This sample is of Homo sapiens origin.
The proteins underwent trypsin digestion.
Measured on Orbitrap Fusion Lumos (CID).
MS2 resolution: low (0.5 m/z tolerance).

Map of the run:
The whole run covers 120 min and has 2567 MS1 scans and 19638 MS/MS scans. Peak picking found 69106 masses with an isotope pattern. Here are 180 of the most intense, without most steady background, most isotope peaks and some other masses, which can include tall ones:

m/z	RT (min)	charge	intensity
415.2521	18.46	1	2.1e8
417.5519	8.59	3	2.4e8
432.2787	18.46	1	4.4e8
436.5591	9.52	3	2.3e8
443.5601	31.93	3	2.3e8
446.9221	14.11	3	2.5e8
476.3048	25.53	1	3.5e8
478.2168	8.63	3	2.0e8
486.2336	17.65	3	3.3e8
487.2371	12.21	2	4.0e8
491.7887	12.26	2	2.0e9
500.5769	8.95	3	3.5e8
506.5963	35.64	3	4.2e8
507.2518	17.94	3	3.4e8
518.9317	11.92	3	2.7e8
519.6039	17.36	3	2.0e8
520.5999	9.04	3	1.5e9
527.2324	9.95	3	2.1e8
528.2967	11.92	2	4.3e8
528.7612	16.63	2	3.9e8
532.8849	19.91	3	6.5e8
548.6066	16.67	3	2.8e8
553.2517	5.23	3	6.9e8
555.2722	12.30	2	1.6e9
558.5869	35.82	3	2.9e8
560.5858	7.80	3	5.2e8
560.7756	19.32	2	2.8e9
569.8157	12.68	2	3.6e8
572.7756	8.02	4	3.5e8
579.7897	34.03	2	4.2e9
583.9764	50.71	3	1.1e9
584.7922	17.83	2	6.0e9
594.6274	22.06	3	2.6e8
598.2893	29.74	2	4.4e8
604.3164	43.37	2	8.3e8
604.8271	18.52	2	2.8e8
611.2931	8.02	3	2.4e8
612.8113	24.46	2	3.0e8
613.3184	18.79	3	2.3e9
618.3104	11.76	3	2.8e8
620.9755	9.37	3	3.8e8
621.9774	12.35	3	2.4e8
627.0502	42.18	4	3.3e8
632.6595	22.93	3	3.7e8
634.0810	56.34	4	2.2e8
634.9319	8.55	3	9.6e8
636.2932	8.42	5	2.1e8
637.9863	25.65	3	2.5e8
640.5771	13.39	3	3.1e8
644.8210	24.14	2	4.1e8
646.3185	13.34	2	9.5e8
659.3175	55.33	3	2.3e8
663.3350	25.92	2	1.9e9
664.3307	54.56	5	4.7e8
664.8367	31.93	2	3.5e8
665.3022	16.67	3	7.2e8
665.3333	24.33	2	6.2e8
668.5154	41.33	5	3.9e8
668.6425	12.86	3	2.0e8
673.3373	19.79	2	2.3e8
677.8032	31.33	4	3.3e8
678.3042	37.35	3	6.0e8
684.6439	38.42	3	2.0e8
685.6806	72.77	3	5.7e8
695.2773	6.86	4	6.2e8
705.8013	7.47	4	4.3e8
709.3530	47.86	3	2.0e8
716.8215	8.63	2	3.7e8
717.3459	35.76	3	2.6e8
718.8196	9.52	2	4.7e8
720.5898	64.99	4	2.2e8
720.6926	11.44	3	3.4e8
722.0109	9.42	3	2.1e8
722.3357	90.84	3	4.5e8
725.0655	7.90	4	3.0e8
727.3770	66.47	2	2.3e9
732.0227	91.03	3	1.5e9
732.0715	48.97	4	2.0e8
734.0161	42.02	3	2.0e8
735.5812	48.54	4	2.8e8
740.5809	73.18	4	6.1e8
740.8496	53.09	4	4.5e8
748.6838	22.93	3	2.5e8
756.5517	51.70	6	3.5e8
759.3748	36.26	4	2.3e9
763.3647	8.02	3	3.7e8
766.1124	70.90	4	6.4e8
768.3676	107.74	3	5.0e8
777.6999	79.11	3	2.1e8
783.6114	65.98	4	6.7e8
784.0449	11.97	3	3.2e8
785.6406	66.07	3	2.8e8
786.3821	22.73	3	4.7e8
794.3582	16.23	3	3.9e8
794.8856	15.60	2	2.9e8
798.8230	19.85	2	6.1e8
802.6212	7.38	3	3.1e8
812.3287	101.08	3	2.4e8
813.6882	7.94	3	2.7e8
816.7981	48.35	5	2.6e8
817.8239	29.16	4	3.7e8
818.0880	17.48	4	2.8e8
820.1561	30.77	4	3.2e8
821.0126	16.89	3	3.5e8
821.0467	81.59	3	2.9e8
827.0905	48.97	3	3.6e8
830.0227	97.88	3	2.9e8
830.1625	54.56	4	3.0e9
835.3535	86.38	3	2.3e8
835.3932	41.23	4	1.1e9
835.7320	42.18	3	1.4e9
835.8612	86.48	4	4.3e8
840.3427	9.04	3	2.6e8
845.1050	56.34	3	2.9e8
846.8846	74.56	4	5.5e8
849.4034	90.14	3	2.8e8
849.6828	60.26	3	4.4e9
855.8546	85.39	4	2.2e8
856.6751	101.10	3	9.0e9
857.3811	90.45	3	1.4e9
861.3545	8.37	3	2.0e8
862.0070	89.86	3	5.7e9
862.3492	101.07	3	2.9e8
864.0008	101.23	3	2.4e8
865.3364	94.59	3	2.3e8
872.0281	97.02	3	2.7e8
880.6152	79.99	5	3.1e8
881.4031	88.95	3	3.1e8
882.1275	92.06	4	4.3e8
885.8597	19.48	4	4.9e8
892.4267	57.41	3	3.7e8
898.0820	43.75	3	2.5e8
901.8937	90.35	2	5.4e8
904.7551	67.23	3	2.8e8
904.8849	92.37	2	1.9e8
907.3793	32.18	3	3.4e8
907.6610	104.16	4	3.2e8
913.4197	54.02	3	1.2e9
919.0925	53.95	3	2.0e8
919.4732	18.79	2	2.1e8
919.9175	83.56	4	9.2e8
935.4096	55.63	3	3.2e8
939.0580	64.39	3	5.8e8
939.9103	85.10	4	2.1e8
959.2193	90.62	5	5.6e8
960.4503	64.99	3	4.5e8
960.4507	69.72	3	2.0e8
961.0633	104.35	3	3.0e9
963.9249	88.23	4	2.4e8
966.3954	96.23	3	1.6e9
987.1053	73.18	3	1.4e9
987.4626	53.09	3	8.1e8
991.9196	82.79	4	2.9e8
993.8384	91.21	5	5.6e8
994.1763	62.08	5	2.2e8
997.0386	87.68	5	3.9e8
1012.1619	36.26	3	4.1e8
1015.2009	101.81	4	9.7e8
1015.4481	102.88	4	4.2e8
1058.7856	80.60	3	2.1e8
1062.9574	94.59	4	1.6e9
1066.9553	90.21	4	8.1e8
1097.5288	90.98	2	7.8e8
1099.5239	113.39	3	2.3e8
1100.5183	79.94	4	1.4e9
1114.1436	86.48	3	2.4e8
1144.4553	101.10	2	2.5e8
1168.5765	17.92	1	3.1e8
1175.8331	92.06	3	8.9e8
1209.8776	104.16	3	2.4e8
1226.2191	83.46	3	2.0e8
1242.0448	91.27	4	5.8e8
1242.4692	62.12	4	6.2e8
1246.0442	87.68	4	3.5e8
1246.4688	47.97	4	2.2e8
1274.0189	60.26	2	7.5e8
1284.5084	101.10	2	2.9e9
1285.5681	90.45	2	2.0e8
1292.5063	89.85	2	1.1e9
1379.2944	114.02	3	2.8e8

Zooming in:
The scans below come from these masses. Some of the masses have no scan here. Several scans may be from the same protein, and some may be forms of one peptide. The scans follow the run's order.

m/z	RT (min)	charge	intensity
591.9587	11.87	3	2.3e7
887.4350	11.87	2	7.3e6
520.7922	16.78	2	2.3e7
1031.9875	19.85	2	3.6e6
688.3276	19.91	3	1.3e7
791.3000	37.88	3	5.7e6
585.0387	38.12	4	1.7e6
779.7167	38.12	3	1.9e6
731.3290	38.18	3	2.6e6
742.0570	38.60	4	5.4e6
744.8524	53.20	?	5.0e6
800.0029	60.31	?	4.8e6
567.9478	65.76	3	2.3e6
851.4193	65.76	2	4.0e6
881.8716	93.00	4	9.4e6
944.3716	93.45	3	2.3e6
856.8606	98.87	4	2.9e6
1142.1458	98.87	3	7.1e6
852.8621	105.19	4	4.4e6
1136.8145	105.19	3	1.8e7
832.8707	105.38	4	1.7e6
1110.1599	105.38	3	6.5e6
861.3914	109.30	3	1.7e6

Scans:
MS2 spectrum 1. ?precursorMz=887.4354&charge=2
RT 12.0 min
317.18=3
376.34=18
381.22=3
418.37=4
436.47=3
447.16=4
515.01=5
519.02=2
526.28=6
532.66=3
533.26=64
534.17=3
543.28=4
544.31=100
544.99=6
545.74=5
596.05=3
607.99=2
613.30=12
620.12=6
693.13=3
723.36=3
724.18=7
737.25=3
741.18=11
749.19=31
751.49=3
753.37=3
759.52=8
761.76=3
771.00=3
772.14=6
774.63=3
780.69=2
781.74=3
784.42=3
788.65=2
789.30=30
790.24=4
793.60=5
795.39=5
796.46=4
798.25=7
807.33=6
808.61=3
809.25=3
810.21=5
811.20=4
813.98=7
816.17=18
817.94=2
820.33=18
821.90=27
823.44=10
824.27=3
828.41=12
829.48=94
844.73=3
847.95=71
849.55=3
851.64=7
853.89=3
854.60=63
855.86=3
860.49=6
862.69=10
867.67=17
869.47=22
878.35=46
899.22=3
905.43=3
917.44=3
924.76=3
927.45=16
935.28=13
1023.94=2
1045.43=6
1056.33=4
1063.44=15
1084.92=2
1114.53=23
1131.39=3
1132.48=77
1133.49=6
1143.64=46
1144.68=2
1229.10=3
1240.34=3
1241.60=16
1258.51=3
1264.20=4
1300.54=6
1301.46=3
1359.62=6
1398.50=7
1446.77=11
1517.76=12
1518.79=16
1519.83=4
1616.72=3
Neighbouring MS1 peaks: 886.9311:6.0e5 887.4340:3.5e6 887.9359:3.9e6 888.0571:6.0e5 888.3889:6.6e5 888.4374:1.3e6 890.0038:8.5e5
Sequences that fit:
- (+229.16)-STDSEVSQS(+79.97)PAK(+229.16) - 99%
Source protein: CCR4-NOT transcription complex subunit 3 (CNOT3, O75175)
Annotation: b1+ (317.18) | y1+ (376.34) | b2+ (418.37) | y2+ (447.16) | y3-H2O+ (526.28) | b3+ (533.26) | b3+ isotope (534.17) | y3+ (544.31) | y4-H3PO4+ (613.30) | b4+ (620.12) | y5-H3PO4+ (741.18) | b5+ (749.19) | a6+ (820.33) | y6-H3PO4+ (828.41) | precursor-H2O++ (878.35) | b7-H2O+ (917.44) | y7-H3PO4+ (927.45) | b7+ (935.28) | b8-H2O+ (1045.43) | b8+ (1063.44) | b9-H3PO4+ (1132.48) | b9-H3PO4+ isotope (1133.49) | y9-H3PO4+ (1143.64) | y9-H3PO4+ isotope (1144.68) | y9+ (1241.60) | y10-H3PO4+ (1258.51) | b11-H3PO4+ (1300.54) | b11-H3PO4+ isotope (1301.46) | y11-H3PO4+ (1359.62) | b11+ (1398.50)

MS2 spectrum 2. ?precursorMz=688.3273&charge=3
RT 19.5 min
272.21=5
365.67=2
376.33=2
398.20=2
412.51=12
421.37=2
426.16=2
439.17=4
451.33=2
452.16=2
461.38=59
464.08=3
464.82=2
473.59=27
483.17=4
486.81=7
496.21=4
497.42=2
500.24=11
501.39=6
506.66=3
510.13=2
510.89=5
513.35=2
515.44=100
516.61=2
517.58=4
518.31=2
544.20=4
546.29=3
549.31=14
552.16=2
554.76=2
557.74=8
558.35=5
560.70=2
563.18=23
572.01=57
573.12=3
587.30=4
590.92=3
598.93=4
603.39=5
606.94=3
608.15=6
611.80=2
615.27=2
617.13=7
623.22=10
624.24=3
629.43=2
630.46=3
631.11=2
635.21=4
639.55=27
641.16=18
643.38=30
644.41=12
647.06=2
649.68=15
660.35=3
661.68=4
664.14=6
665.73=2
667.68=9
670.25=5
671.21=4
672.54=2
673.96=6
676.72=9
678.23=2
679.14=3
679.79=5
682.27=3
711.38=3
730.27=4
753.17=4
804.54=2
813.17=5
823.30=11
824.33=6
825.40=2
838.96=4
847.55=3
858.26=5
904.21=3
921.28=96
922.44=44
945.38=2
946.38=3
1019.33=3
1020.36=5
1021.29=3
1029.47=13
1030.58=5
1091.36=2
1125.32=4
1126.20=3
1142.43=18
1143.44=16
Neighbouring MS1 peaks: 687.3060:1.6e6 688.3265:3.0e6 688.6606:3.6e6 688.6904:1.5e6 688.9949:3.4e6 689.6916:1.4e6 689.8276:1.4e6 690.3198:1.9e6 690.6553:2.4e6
Sequences that fit:
- (+229.16)-GEQVSQNGLPAEQGS(+79.97)PR - 99%
Source protein: Spectrin beta chain, non-erythrocytic 1 (SPTBN1, Q01082)
Annotation: y2+ (272.21) | y8-H3PO4++ or y7++ (412.51) | y3+ (439.17) | y8++ (461.38) | y4+ (496.21) | b8++ (515.44) | b3+ (544.20) | y10++ (546.29) | b9-H2O++ or b9-NH3++ (563.18) | b9++ (572.01) | y11++ (603.39) | b4+ (643.38) | b4+ isotope (644.41) | y12++ (667.68) | b5+ (730.27) | y6+ (753.17) | y8-H3PO4+ (823.30) | b6+ (858.26) | y8+ (921.28) | y8+ isotope (922.44) | b8+ (1029.47) | b8+ isotope (1030.58) | b9+ (1142.43) | b9+ isotope (1143.44)

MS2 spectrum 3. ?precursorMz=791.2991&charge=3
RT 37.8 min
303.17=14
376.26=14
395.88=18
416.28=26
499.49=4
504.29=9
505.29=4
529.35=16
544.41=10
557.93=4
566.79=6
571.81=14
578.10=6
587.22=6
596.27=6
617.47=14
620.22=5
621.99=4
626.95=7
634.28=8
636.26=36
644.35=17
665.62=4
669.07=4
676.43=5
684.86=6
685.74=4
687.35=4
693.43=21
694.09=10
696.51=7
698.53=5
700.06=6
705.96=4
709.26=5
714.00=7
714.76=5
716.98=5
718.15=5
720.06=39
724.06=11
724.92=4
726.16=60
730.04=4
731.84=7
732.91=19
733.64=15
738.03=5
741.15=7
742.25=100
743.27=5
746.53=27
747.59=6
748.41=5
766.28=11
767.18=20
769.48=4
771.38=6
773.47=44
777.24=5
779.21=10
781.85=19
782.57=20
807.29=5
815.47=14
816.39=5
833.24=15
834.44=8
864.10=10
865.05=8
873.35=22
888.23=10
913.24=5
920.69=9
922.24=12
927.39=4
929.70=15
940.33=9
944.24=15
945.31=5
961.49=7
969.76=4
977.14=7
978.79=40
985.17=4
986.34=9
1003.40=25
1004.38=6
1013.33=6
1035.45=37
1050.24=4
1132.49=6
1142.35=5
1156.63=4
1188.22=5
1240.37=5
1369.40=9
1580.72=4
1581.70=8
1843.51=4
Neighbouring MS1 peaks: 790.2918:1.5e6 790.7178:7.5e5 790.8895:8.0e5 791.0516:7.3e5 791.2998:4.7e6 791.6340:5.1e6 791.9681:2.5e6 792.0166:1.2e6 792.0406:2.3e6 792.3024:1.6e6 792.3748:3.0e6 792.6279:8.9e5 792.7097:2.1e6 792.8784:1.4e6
Sequences that fit:
- (+229.16)-TS(+79.97)SDDES(+79.97)EEDEDDLLQR - 45%
- (+229.16)-TSS(+79.97)DDES(+79.97)EEDEDDLLQR - 40%
- (+229.16)-T(+79.97)SSDDES(+79.97)EEDEDDLLQR - 15%
The site of the modification is ambiguous.
Source protein: U3 small nucleolar RNA-associated protein 18 homolog (UTP18, Q9Y5J1)
Annotation (first sequence): y2+ (303.17) | y3+ (416.28) | y4+ (529.35) | y9++ (566.79) | b8-H3PO4++ (571.81) | b9-H3PO4++ (636.26) | y5+ (644.35) | b10-H3PO4++ (694.09) | b10-H2O++ (733.64) | b10++ or y6-NH3+ (742.25) | y12++ (779.21) | b11++ (807.29) | b13-H3PO4++ (873.35) | b13-H2O++ (913.24) | b13++ (922.24) | b6+ (944.24) | b6+ isotope (945.31) | b14-H2O++ (969.76) | b14++ (978.79) | b15-H3PO4++ (986.34) | y8+ (1003.40) | y8+ isotope (1004.38) | b7-H3PO4+ (1013.33) | b15++ (1035.45) | y9+ (1132.49) | b8-H3PO4+ (1142.35) | b8+ (1240.37) | b9+ (1369.40) | b13+ (1843.51)

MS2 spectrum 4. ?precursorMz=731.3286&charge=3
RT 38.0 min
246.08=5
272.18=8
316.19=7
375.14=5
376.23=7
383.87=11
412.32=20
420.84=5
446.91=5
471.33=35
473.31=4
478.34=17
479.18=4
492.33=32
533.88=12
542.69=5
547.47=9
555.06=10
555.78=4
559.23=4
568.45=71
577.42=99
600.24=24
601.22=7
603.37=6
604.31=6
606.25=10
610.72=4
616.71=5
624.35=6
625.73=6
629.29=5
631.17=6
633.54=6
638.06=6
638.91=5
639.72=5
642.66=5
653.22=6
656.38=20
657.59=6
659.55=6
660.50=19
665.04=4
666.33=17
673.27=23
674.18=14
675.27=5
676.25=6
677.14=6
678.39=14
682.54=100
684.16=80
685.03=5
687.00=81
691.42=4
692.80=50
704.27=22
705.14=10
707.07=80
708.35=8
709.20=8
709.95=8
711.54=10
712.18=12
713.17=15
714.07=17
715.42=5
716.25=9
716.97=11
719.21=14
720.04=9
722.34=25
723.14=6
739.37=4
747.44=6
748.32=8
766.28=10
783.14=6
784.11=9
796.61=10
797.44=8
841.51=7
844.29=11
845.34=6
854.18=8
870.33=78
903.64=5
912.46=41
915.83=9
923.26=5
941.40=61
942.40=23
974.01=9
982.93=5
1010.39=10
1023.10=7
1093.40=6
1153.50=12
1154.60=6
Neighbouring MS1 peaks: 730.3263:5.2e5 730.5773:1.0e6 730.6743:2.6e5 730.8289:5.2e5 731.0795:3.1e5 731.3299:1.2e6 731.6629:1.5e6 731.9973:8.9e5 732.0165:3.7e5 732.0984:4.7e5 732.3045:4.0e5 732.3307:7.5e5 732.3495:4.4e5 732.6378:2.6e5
Sequences that fit:
- (+229.16)-EVGGGHGC(+57.02)TS(+79.97)PPFPQEAR - 90%
- (+229.16)-EVGGGHGC(+57.02)T(+79.97)SPPFPQEAR - 10%
The site of the modification is ambiguous.
Source protein: Protein lin-28 homolog B (LIN28B, Q6ZN17)
Annotation (first sequence): y2+ (246.08) | y3+ (375.14) | b6++ (383.87) | b7++ (412.32) | y8++ (471.33) | b8++ (492.33) | b9-H2O++ (533.88) | y9++ (555.06) | b10-H3PO4++ (577.42) | y5+ (600.24) | y5+ isotope (601.22) | b11-H3PO4++ (625.73) | b5+ (629.29) | y12-H3PO4++ (665.04) | y12++ (714.07) | y6+ (747.44) | b6+ (766.28) | b14-H3PO4++ or b13++ (796.61) | y7+ (844.29) | y8+ (941.40) | y8+ isotope (942.40) | b16++ (974.01) | b10-H3PO4+ (1153.50) | b10-H3PO4+ isotope (1154.60)

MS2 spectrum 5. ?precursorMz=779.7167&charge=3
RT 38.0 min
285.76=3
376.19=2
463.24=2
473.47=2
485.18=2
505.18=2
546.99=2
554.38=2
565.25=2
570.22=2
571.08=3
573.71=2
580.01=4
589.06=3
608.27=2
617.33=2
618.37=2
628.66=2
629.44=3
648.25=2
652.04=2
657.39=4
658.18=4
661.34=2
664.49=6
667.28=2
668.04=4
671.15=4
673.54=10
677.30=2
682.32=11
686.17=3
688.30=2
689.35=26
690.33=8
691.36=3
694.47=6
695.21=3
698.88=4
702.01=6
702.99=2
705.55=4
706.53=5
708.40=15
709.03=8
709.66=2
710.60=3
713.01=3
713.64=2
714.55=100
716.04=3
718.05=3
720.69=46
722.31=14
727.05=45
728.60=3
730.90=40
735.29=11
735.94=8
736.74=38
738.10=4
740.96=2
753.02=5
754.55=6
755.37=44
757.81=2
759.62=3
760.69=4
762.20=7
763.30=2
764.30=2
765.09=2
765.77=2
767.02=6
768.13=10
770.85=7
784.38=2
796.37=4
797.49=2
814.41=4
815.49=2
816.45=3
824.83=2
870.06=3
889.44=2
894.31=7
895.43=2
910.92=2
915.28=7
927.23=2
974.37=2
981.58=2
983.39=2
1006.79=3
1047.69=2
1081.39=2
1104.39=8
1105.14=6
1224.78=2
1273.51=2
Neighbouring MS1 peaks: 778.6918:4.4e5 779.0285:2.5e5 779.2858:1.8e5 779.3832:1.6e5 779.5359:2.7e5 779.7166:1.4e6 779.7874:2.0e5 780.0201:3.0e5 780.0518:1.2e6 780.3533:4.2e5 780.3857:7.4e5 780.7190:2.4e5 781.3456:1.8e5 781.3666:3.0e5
Sequences that fit:
- (+229.16)-RVS(+79.97)LEPHQGPGT(+79.97)PESK(+229.16) - 85%
Source protein: Nuclear mitotic apparatus protein 1 (NUMA1, Q14980)
Annotation: y1+ (376.19) | y2+ (463.24) | b3-H3PO4+ (554.38) | b8-H3PO4++ (580.01) | b9-H3PO4++ (608.27) | y11-H3PO4++ or y10++ (673.54) | y4+ (689.35) | y4+ isotope (690.33) | y11++ (722.31) | y8+ (1081.39)

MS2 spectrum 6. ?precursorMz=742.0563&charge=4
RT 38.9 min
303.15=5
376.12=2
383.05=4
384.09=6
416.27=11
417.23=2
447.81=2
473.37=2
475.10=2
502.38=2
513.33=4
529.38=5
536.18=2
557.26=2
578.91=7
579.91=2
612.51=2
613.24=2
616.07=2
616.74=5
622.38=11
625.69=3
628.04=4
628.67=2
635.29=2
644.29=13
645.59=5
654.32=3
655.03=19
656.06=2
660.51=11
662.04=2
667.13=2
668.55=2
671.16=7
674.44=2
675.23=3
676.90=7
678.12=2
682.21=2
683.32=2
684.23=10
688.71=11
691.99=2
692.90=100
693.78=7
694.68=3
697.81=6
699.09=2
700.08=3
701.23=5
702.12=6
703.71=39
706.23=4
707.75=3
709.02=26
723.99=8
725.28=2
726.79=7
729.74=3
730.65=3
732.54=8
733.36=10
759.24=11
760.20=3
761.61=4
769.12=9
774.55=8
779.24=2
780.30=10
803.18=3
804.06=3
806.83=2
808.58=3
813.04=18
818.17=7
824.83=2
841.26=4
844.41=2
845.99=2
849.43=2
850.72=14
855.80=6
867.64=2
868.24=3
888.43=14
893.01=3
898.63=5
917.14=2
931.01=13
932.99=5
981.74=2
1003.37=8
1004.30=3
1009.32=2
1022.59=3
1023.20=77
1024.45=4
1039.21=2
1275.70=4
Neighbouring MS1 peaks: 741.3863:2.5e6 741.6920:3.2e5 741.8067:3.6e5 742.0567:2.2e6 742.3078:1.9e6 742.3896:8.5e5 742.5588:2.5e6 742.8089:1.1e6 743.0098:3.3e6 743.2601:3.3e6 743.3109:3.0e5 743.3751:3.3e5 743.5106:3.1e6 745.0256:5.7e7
Sequences that fit:
- (+229.16)-RK(+229.16)TS(+79.97)S(+79.97)DDES(+79.97)EEDEDDLLQR - 65%
- (+229.16)-RK(+229.16)T(+79.97)SS(+79.97)DDES(+79.97)EEDEDDLLQR - 15%
- (+229.16)-RK(+229.16)T(+79.97)S(+79.97)SDDES(+79.97)EEDEDDLLQR - 10%
The site of the modification is ambiguous.
Source protein: U3 small nucleolar RNA-associated protein 18 homolog (UTP18, Q9Y5J1)
Annotation (first sequence): y2+ (303.15) | y3+ (416.27) | y3+ isotope (417.23) | y4+ (529.38) | y10-H2O++ or b11-H3PO4+++ (622.38) | y5+ (644.29) | b11+++ (655.03) | b13-H3PO4+++ (703.71) | y6+ (759.24) | y6+ isotope (760.20) | b14+++ (774.55) | y12++ (779.24) | b15-H3PO4+++ (780.30) | b15+++ (813.04) | b16+++ (850.72) | b10-H3PO4++ (868.24) | y7+ (888.43) | b18+++ (931.01) | b11-H3PO4++ (932.99) | y8+ (1003.37) | y8+ isotope (1004.30)

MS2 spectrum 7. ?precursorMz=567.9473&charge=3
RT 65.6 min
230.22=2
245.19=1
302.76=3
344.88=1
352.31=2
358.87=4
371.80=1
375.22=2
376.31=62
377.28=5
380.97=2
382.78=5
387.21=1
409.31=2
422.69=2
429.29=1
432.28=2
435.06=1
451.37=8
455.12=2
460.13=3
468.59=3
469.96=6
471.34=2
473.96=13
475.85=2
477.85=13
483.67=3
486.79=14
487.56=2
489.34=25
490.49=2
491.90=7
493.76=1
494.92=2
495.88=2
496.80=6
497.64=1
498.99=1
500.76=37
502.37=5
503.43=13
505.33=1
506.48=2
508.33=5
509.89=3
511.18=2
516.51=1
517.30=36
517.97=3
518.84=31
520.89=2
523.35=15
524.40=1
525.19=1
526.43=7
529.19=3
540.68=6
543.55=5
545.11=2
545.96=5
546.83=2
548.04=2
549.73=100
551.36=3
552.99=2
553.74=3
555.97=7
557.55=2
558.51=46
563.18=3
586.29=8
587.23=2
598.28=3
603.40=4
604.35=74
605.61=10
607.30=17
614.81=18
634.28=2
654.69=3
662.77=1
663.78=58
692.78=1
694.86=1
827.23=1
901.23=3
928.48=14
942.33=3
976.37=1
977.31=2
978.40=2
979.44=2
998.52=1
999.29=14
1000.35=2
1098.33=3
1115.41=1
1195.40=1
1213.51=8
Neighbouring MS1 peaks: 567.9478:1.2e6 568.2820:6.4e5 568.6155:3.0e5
Sequences that fit:
- (+229.16)-DSLS(+79.97)DDGVDLK(+229.16) - 90%
- (+229.16)-DS(+79.97)LSDDGVDLK(+229.16) - 10%
The site of the modification is ambiguous.
Source protein: Tyrosine-protein kinase Lyn (LYN, P07948)
Annotation (first sequence): y3++ (302.76) | y1+ (376.31) | y1+ isotope (377.28) | b2+ (432.28) | b7-H3PO4++ (451.37) | y7-H2O++ (486.79) | y2+ (489.34) | y2+ isotope (490.49) | a3+ (517.30) | b8-H2O++ (540.68) | b8++ (549.73) | b9-H3PO4++ (558.51) | b9-H2O++ (598.28) | y3+ (604.35) | b9++ (607.30) | b10-H3PO4++ (614.81) | b10++ (663.78) | b6+ (942.33) | b7+ (999.29) | b7+ isotope (1000.35) | b9+ (1213.51)

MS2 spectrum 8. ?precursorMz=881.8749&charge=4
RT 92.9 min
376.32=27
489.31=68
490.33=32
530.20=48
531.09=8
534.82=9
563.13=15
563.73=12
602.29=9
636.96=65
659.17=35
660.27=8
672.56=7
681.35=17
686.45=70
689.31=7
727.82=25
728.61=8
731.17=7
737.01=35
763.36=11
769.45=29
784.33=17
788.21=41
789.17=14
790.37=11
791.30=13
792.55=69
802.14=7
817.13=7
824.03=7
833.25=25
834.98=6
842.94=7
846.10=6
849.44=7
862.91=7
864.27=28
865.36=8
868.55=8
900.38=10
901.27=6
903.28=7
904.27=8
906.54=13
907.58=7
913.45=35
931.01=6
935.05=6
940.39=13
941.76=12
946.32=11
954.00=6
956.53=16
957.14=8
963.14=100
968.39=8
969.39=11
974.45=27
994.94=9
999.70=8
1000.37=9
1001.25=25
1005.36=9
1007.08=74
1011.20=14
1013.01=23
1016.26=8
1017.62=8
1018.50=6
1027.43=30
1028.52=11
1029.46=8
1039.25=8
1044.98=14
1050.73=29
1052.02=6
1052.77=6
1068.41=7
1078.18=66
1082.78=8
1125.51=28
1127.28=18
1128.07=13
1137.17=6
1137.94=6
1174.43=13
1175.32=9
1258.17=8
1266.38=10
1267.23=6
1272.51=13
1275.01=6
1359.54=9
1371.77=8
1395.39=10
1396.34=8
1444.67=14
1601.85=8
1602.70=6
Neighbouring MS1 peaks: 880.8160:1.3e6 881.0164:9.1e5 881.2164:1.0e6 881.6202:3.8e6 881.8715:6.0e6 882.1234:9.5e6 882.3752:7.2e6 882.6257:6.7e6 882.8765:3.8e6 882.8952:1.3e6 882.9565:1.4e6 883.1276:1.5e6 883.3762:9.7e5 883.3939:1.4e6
Sequences that fit: no peptide assigned

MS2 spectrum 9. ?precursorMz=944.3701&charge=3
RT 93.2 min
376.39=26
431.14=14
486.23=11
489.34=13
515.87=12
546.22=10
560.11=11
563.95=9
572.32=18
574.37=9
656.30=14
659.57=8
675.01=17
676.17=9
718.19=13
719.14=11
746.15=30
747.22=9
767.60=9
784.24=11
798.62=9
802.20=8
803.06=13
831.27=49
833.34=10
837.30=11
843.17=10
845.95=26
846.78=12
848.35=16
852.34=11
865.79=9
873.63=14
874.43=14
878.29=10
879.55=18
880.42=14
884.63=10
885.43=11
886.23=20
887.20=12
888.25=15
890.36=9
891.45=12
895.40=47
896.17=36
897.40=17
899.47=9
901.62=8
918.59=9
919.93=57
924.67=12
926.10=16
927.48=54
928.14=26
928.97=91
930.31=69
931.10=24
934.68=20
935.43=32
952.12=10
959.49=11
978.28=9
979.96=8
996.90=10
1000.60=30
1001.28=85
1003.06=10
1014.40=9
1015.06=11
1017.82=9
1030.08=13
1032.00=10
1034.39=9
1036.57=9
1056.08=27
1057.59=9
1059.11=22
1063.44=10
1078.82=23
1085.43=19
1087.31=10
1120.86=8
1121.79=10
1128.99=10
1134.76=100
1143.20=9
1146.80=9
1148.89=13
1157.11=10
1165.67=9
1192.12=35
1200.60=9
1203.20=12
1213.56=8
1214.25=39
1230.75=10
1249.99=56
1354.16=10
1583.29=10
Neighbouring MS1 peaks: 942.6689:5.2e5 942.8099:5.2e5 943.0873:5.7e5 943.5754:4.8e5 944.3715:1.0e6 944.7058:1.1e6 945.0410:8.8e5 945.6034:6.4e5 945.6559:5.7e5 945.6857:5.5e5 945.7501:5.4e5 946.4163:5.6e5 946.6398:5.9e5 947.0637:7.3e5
Sequences that fit:
- (+42.01)-SGFDDPGIFYSDS(+79.97)FGGDAQADEGQAR - 75%
- (+42.01)-SGFDDPGIFYS(+79.97)DSFGGDAQADEGQAR - 25%
The site of the modification is ambiguous.
Source protein: DNA replication licensing factor MCM5 (MCM5, P33992)
Annotation (first sequence): y4+ or b4-H2O+ (431.14) | b5-H2O+ (546.22) | y5+ (560.11) | b7+ (718.19) | y7+ (746.15) | y7+ isotope (747.22) | b8+ (831.27) | y16++ (845.95) | y8+ (874.43) | y17++ (927.48) | b18-H3PO4++ (930.31) | y18-H3PO4++ (952.12) | b9+ (978.28) | y18++ (1001.28) | b20-H3PO4++ (1030.08) | y19++ (1057.59) | b20++ (1078.82) | y21++ (1134.76) | y22-H3PO4++ (1143.20) | y22++ (1192.12)

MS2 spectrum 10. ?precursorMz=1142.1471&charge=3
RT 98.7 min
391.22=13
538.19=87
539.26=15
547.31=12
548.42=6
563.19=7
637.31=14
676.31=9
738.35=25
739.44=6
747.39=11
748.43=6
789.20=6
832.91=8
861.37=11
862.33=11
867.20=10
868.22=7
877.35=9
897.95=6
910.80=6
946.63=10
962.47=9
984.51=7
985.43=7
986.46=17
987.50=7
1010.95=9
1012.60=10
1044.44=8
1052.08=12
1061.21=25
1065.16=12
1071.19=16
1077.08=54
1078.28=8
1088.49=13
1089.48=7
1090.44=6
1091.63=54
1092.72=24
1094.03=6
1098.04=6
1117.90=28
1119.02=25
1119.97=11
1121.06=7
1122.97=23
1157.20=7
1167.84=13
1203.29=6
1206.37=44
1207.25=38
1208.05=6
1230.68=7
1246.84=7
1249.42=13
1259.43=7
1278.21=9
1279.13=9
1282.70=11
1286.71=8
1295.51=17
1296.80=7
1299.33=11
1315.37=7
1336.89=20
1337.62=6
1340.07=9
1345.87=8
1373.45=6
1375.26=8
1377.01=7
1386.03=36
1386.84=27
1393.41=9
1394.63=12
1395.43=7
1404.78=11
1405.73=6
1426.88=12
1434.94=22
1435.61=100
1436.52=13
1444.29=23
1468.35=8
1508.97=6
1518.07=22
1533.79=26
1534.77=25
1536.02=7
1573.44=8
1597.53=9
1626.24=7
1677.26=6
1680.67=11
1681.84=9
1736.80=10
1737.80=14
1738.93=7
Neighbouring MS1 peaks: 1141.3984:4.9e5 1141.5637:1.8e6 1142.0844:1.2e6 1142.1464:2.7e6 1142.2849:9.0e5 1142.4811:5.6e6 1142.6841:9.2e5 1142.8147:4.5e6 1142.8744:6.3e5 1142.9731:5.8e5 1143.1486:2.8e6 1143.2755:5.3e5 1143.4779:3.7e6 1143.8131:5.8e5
Sequences that fit:
- (+229.16)-YGLLANTEDPTEM(+15.99)AS(+79.97)LDS(+79.97)DEETVFESR - 95%
Source protein: Protein FAM174C (FAM174C, Q9BVV8)
Annotation: y3+ (391.22) | y4+ (538.19) | y4+ isotope (539.26) | b3+ (563.19) | y5+ (637.31) | b4+ (676.31) | y6+ (738.35) | y6+ isotope (739.44) | b5+ (747.39) | b5+ isotope (748.43) | b6+ (861.37) | y15++ (946.63) | b7+ (962.47) | y16++ (1010.95) | y17-H3PO4++ (1012.60) | y17++ or y18-H3PO4++ (1061.21) | b17-H2O++ (1065.16) | b8+ (1091.63) | b8+ isotope (1092.72) | y19++ (1167.84) | b20-H3PO4++ (1230.68) | y21++ (1282.70) | b10-NH3+ (1286.71) | y11-H3PO4+ (1295.51) | y23++ (1375.26) | b22-H2O++ (1386.03) | y11+ (1393.41) | b22++ (1394.63) | b11+ (1404.78) | b11+ isotope (1405.73) | b23++ (1444.29) | b24++ (1518.07) | b12+ (1533.79) | b12+ isotope (1534.77) | b13+ (1680.67) | b13+ isotope (1681.84)

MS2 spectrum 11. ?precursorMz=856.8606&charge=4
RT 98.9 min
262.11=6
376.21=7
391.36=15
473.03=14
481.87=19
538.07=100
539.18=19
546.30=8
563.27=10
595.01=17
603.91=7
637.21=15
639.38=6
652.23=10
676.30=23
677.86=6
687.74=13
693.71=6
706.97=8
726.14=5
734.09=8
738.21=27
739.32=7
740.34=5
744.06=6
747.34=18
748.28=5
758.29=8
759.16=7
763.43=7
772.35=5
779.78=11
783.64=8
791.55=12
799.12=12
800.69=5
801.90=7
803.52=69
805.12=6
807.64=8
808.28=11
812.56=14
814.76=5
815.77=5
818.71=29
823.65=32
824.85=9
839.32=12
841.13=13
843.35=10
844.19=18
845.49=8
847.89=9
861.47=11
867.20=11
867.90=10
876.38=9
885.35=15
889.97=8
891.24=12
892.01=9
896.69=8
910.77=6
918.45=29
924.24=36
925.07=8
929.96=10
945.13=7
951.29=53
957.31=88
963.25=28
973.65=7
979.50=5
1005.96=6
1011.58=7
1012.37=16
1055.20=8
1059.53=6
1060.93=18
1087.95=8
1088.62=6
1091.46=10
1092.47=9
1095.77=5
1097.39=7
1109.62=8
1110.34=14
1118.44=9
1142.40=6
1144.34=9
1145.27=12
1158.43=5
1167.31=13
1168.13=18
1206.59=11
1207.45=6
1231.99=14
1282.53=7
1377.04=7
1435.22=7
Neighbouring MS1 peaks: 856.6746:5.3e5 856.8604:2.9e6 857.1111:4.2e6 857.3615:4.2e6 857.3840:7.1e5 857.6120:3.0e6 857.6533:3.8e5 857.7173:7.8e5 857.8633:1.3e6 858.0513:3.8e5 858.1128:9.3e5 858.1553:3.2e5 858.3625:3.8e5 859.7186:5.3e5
Sequences that fit:
- (+229.16)-YGLLANTEDPTEM(+15.99)AS(+79.97)LDS(+79.97)DEETVFESR - 45%
- (+229.16)-YGLLANTEDPT(+79.97)EM(+15.99)ASLDS(+79.97)DEETVFESR - 25%
- (+229.16)-YGLLANTEDPT(+79.97)EM(+15.99)AS(+79.97)LDSDEETVFESR - 20%
The site of the modification is ambiguous.
Source protein: Protein FAM174C (FAM174C, Q9BVV8)
Annotation (first sequence): y2+ (262.11) | b7++ (481.87) | y4+ (538.07) | y4+ isotope (539.18) | b3+ (563.27) | y5+ (637.21) | b4+ (676.30) | y6+ (738.21) | y6+ isotope (739.32) | b5+ (747.34) | b5+ isotope (748.28) | y14-H3PO4++ (823.65) | b13++ (841.13) | b6-H2O+ (843.35) | b6+ (861.47) | y7+ or b14-H2O++ (867.20) | b14++ (876.38) | b15-H3PO4++ (910.77) | b15-H2O++ (951.29) | y17-H3PO4++ (1012.37) | y18-H3PO4++ (1060.93) | b8+ (1091.46) | y18++ (1110.34) | y19-H3PO4++ (1118.44) | y19++ (1167.31) | b9+ (1206.59) | b9+ isotope (1207.45) | y20++ (1231.99) | y21++ (1282.53)

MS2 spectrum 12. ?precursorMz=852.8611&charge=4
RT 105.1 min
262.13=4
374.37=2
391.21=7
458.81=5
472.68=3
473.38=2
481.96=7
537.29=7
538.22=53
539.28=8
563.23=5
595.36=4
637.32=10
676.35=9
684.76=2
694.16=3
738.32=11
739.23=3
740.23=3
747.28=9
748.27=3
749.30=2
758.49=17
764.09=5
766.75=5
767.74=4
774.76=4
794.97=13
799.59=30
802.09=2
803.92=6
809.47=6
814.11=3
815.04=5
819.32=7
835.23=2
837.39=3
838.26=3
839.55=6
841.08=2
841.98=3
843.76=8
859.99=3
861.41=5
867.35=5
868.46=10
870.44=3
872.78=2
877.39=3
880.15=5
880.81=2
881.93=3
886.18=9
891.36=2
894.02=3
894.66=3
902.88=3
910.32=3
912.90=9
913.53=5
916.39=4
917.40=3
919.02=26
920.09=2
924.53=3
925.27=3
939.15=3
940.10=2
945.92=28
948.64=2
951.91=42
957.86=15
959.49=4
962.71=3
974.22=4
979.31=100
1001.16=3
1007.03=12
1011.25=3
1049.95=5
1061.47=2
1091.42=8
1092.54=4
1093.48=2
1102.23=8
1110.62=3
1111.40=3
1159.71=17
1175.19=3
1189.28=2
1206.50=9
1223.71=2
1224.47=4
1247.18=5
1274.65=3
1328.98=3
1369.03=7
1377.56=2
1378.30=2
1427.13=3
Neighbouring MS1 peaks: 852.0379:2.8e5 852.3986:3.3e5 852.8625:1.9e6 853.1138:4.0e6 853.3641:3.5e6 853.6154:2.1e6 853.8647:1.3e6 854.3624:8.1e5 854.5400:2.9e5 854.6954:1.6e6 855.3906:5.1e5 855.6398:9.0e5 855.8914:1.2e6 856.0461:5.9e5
Relative to scan 10, the neutral mass is about 16.00 Da lighter. Recurring here: scan 10's b4+, b5+, b6+, b8+, y3+, y4+, y5+ and y6+. Moved by the same mass, divided by the ion's charge: that scan's y19++ to 1159.71.
Sequences that fit:
- (+229.16)-YGLLANTEDPT(+79.97)EMASLDS(+79.97)DEETVFESR - 50%
- (+229.16)-YGLLANTEDPTEMAS(+79.97)LDS(+79.97)DEETVFESR - 45%
The site of the modification is ambiguous.
Source protein: Protein FAM174C (FAM174C, Q9BVV8)
Annotation (first sequence): y2+ (262.13) | y3+ (391.21) | y4+ (538.22) | y4+ isotope (539.28) | b3+ (563.23) | y5+ (637.32) | b4+ (676.35) | y6+ (738.32) | y6+ isotope (739.23) | b5+ (747.28) | b12-H3PO4++ (758.49) | b6+ (861.41) | y7+ (867.35) | b15++ (951.91) | y8-NH3+ (979.31) | b8+ (1091.42) | b8+ isotope (1092.54) | y19++ (1159.71) | b9+ (1206.50)

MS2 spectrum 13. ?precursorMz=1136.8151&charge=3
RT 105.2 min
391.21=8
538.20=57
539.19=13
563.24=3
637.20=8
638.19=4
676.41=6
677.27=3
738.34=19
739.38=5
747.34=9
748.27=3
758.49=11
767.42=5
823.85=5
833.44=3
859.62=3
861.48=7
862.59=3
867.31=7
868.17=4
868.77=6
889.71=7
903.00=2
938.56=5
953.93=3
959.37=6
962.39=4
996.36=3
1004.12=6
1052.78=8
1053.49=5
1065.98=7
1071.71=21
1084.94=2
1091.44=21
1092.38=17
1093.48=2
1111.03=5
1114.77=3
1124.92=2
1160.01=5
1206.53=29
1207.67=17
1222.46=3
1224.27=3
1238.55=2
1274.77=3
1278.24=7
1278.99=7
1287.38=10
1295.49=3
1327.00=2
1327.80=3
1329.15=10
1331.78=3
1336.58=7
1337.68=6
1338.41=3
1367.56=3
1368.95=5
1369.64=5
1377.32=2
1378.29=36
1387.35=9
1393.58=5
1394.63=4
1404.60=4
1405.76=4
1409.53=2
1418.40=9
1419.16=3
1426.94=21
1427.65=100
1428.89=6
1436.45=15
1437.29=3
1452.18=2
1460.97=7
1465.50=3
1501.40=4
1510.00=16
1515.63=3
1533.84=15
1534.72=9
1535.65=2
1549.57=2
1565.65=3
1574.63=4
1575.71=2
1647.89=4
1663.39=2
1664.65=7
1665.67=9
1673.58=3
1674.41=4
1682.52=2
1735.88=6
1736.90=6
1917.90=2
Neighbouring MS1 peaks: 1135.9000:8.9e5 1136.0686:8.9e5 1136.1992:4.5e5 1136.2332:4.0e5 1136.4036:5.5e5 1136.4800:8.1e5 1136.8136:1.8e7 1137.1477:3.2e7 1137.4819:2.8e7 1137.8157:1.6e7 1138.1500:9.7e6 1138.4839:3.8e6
Compared with scan 10, the neutral mass is about 16.00 Da lighter. The peaks in common include that scan's b8+, b11+, b12+, y3+, y4+, y5+, y6+ and y11+. Shifted by that mass, divided by the ion's charge: that scan's b13+ to 1664.65, b23++ to 1436.45, b24++ to 1510.00.
Sequences that fit:
- (+229.16)-YGLLANTEDPTEMAS(+79.97)LDS(+79.97)DEETVFESR - 98%
Source protein: Protein FAM174C (FAM174C, Q9BVV8)
Annotation: y3+ (391.21) | y4+ (538.20) | y4+ isotope (539.19) | b3+ (563.24) | y5+ (637.20) | y5+ isotope (638.19) | b4+ (676.41) | b4+ isotope (677.27) | y6+ (738.34) | y6+ isotope (739.38) | b5+ (747.34) | b5+ isotope (748.27) | b6+ (861.48) | b6+ isotope (862.59) | y7+ (867.31) | y7+ isotope (868.17) | b15-H3PO4++ (903.00) | y16-H3PO4++ (953.93) | b16-H3PO4++ (959.37) | b7+ (962.39) | y8+ (996.36) | y18-H3PO4++ (1052.78) | b17++ (1065.98) | b8+ (1091.44) | b8+ isotope (1092.38) | b9+ (1206.53) | b9+ isotope (1207.67) | b20-H3PO4++ (1222.46) | b21-H3PO4++ (1287.38) | y11-H3PO4+ (1295.49) | b23-H3PO4++ (1387.35) | y11+ (1393.58) | y11+ isotope (1394.63) | b11+ (1404.60) | b11+ isotope (1405.76) | b23-H2O++ (1426.94) | b23++ (1436.45) | b24++ (1510.00) | b12+ (1533.84) | b12+ isotope (1534.72) | b13+ (1664.65) | b13+ isotope (1665.67) | y13+ (1673.58) | y13+ isotope (1674.41) | b14+ (1735.88) | b14+ isotope (1736.90) | b16-H3PO4+ (1917.90)

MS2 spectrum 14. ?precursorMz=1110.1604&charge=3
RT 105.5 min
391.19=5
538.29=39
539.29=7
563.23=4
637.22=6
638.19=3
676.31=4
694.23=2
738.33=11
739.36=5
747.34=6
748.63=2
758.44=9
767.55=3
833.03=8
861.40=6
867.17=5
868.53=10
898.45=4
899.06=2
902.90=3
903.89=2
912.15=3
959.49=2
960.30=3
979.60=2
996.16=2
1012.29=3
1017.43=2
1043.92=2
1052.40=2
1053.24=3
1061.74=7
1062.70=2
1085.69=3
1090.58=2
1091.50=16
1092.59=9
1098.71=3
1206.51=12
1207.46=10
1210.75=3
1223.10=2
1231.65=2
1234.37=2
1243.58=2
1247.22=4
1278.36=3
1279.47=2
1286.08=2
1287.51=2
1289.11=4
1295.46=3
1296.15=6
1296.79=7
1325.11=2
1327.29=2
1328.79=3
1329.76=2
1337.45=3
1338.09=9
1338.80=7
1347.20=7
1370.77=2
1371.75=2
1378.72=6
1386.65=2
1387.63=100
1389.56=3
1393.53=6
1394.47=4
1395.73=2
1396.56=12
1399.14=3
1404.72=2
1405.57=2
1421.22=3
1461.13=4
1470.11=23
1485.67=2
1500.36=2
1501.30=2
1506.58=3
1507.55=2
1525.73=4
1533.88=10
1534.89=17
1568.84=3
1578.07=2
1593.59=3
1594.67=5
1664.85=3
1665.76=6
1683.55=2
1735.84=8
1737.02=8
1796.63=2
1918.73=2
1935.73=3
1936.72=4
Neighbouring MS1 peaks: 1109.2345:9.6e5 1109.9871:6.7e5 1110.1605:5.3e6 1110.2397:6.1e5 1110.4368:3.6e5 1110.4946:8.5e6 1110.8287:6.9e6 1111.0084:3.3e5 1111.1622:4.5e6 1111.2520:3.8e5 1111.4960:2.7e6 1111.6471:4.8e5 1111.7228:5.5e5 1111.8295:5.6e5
Compared with scan 13, this peptide measures about 79.96 Da lighter. Recurring here: that scan's b11+, b13+, b14+, y3+, y4+, y5+, y6+ and y11+. Moved by the same mass, divided by the ion's charge: that scan's b23++ to 1396.56, b24++ to 1470.11, y13+ to 1593.59.
Sequences that fit:
- (+229.16)-YGLLANTEDPTEMASLDS(+79.97)DEETVFESR - 95%
- (+229.16)-YGLLANTEDPTEMAS(+79.97)LDSDEETVFESR - 5%
The site of the modification is ambiguous.
Source protein: Protein FAM174C (FAM174C, Q9BVV8)
Annotation (first sequence): y3+ (391.19) | y4+ (538.29) | y4+ isotope (539.29) | b3+ (563.23) | y5+ (637.22) | y5+ isotope (638.19) | b4+ (676.31) | y6+ (738.33) | y6+ isotope (739.36) | b5+ (747.34) | y14++ or b13++ (833.03) | b6+ (861.40) | b14++ (868.53) | y15++ (898.45) | b15++ (912.15) | b8+ (1091.50) | b8+ isotope (1092.59) | b9+ (1206.51) | b9+ isotope (1207.46) | b20++ (1231.65) | y21++ (1234.37) | b21-H3PO4++ (1247.22) | y10+ (1278.36) | y10+ isotope (1279.47) | y11-H3PO4+ (1295.46) | b21++ (1296.15) | y11+ (1393.53) | y11+ isotope (1394.47) | b23++ (1396.56) | b11+ (1404.72) | b11+ isotope (1405.57) | b24++ (1470.11) | y12+ (1506.58) | y12+ isotope (1507.55) | b12+ or b25++ (1533.88) | y13+ (1593.59) | b13+ (1664.85) | b14+ (1735.84) | b14+ isotope (1737.02)

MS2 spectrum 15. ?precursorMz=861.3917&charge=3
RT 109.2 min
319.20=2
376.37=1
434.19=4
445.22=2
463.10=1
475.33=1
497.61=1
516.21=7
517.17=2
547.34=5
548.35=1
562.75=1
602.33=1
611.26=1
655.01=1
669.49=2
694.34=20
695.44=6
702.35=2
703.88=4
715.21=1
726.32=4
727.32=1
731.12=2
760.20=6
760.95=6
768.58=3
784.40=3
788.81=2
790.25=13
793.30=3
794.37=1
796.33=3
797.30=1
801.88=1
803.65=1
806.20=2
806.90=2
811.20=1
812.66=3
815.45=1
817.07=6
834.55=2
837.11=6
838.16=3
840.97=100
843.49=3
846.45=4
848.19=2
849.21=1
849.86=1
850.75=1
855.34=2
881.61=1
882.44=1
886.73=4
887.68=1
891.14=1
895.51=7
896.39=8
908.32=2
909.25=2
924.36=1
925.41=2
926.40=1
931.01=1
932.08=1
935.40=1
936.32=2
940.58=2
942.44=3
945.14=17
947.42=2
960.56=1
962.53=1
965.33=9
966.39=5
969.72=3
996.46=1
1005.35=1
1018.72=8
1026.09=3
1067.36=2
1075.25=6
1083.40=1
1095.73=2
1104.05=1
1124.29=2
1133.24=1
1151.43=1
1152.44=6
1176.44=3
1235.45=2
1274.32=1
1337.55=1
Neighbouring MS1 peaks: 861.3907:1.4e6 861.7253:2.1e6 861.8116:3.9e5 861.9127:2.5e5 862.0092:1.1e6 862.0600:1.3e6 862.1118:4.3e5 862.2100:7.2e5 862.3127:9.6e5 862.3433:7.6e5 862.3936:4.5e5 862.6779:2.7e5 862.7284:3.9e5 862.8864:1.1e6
Sequences that fit:
- (+229.16)-SQAPLESS(+79.97)LDS(+79.97)LGDVFLDSGR - 80%
- (+229.16)-SQAPLES(+79.97)SLDS(+79.97)LGDVFLDSGR - 20%
The site of the modification is ambiguous.
Source protein: Nuclear mitotic apparatus protein 1 (NUMA1, Q14980)
Annotation (first sequence): y3+ (319.20) | y4+ (434.19) | b3+ (516.21) | b3+ isotope (517.17) | y5+ (547.34) | y5+ isotope (548.35) | y6+ (694.34) | y6+ isotope (695.44) | b11-H3PO4++ (703.88) | b5+ (726.32) | b5+ isotope (727.32) | y7+ (793.30) | y7+ isotope (794.37) | b14-H3PO4++ (846.45) | b14++ (895.51) | y8+ (908.32) | b7+ (942.44) | b15++ (945.14) | y9+ (965.33) | y9+ isotope (966.39) | b16++ (1018.72) | b17-H3PO4++ (1026.09)

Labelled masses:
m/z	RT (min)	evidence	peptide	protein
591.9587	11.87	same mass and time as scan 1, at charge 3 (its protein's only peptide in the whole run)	(+229.16)-STDSEVSQS(+79.97)PAK(+229.16)	CNOT3 (rests on one peptide)
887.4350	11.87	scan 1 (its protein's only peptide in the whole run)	(+229.16)-STDSEVSQS(+79.97)PAK(+229.16)	CNOT3 (rests on one peptide)
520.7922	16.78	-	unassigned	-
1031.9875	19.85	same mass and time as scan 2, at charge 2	(+229.16)-GEQVSQNGLPAEQGS(+79.97)PR	SPTBN1
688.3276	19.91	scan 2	(+229.16)-GEQVSQNGLPAEQGS(+79.97)PR	SPTBN1
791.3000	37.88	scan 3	(+229.16)-TS(+79.97)SDDES(+79.97)EEDEDDLLQR (site uncertain)	UTP18
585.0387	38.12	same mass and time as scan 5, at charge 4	(+229.16)-RVS(+79.97)LEPHQGPGT(+79.97)PESK(+229.16)	NUMA1
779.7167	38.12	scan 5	(+229.16)-RVS(+79.97)LEPHQGPGT(+79.97)PESK(+229.16)	NUMA1
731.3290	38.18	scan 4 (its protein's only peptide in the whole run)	(+229.16)-EVGGGHGC(+57.02)TS(+79.97)PPFPQEAR (site uncertain)	LIN28B (rests on one peptide)
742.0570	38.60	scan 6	(+229.16)-RK(+229.16)TS(+79.97)S(+79.97)DDES(+79.97)EEDEDDLLQR (site uncertain)	UTP18
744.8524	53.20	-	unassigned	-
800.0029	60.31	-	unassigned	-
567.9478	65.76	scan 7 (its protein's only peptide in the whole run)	(+229.16)-DSLS(+79.97)DDGVDLK(+229.16) (site uncertain)	LYN (rests on one peptide)
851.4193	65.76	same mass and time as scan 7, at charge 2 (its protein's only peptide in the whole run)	(+229.16)-DSLS(+79.97)DDGVDLK(+229.16) (site uncertain)	LYN (rests on one peptide)
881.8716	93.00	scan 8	unassigned	-
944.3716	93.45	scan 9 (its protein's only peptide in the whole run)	(+42.01)-SGFDDPGIFYSDS(+79.97)FGGDAQADEGQAR (site uncertain)	MCM5 (rests on one peptide)
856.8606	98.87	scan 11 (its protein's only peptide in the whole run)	(+229.16)-YGLLANTEDPTEM(+15.99)AS(+79.97)LDS(+79.97)DEETVFESR (site uncertain)	FAM174C (rests on one peptide)
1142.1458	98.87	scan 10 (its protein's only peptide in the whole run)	(+229.16)-YGLLANTEDPTEM(+15.99)AS(+79.97)LDS(+79.97)DEETVFESR	FAM174C (rests on one peptide)
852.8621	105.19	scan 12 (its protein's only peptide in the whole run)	(+229.16)-YGLLANTEDPT(+79.97)EMASLDS(+79.97)DEETVFESR (site uncertain)	FAM174C (rests on one peptide)
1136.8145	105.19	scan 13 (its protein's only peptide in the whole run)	(+229.16)-YGLLANTEDPTEMAS(+79.97)LDS(+79.97)DEETVFESR	FAM174C (rests on one peptide)
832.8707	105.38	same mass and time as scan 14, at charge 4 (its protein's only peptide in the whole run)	(+229.16)-YGLLANTEDPTEMASLDS(+79.97)DEETVFESR (site uncertain)	FAM174C (rests on one peptide)
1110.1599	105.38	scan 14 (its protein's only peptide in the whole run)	(+229.16)-YGLLANTEDPTEMASLDS(+79.97)DEETVFESR (site uncertain)	FAM174C (rests on one peptide)
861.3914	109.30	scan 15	(+229.16)-SQAPLESS(+79.97)LDS(+79.97)LGDVFLDSGR (site uncertain)	NUMA1

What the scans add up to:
- Scans 3 and 6: 2 peptides of U3 small nucleolar RNA-associated protein 18 homolog (UTP18, Q9Y5J1). These scans cover residues 202-220 of its 556 residues.
- Scans 5 and 15: 2 peptides of Nuclear mitotic apparatus protein 1 (NUMA1, Q14980). These scans cover residues 1782-1802 and 1989-2004 of its 2115 residues.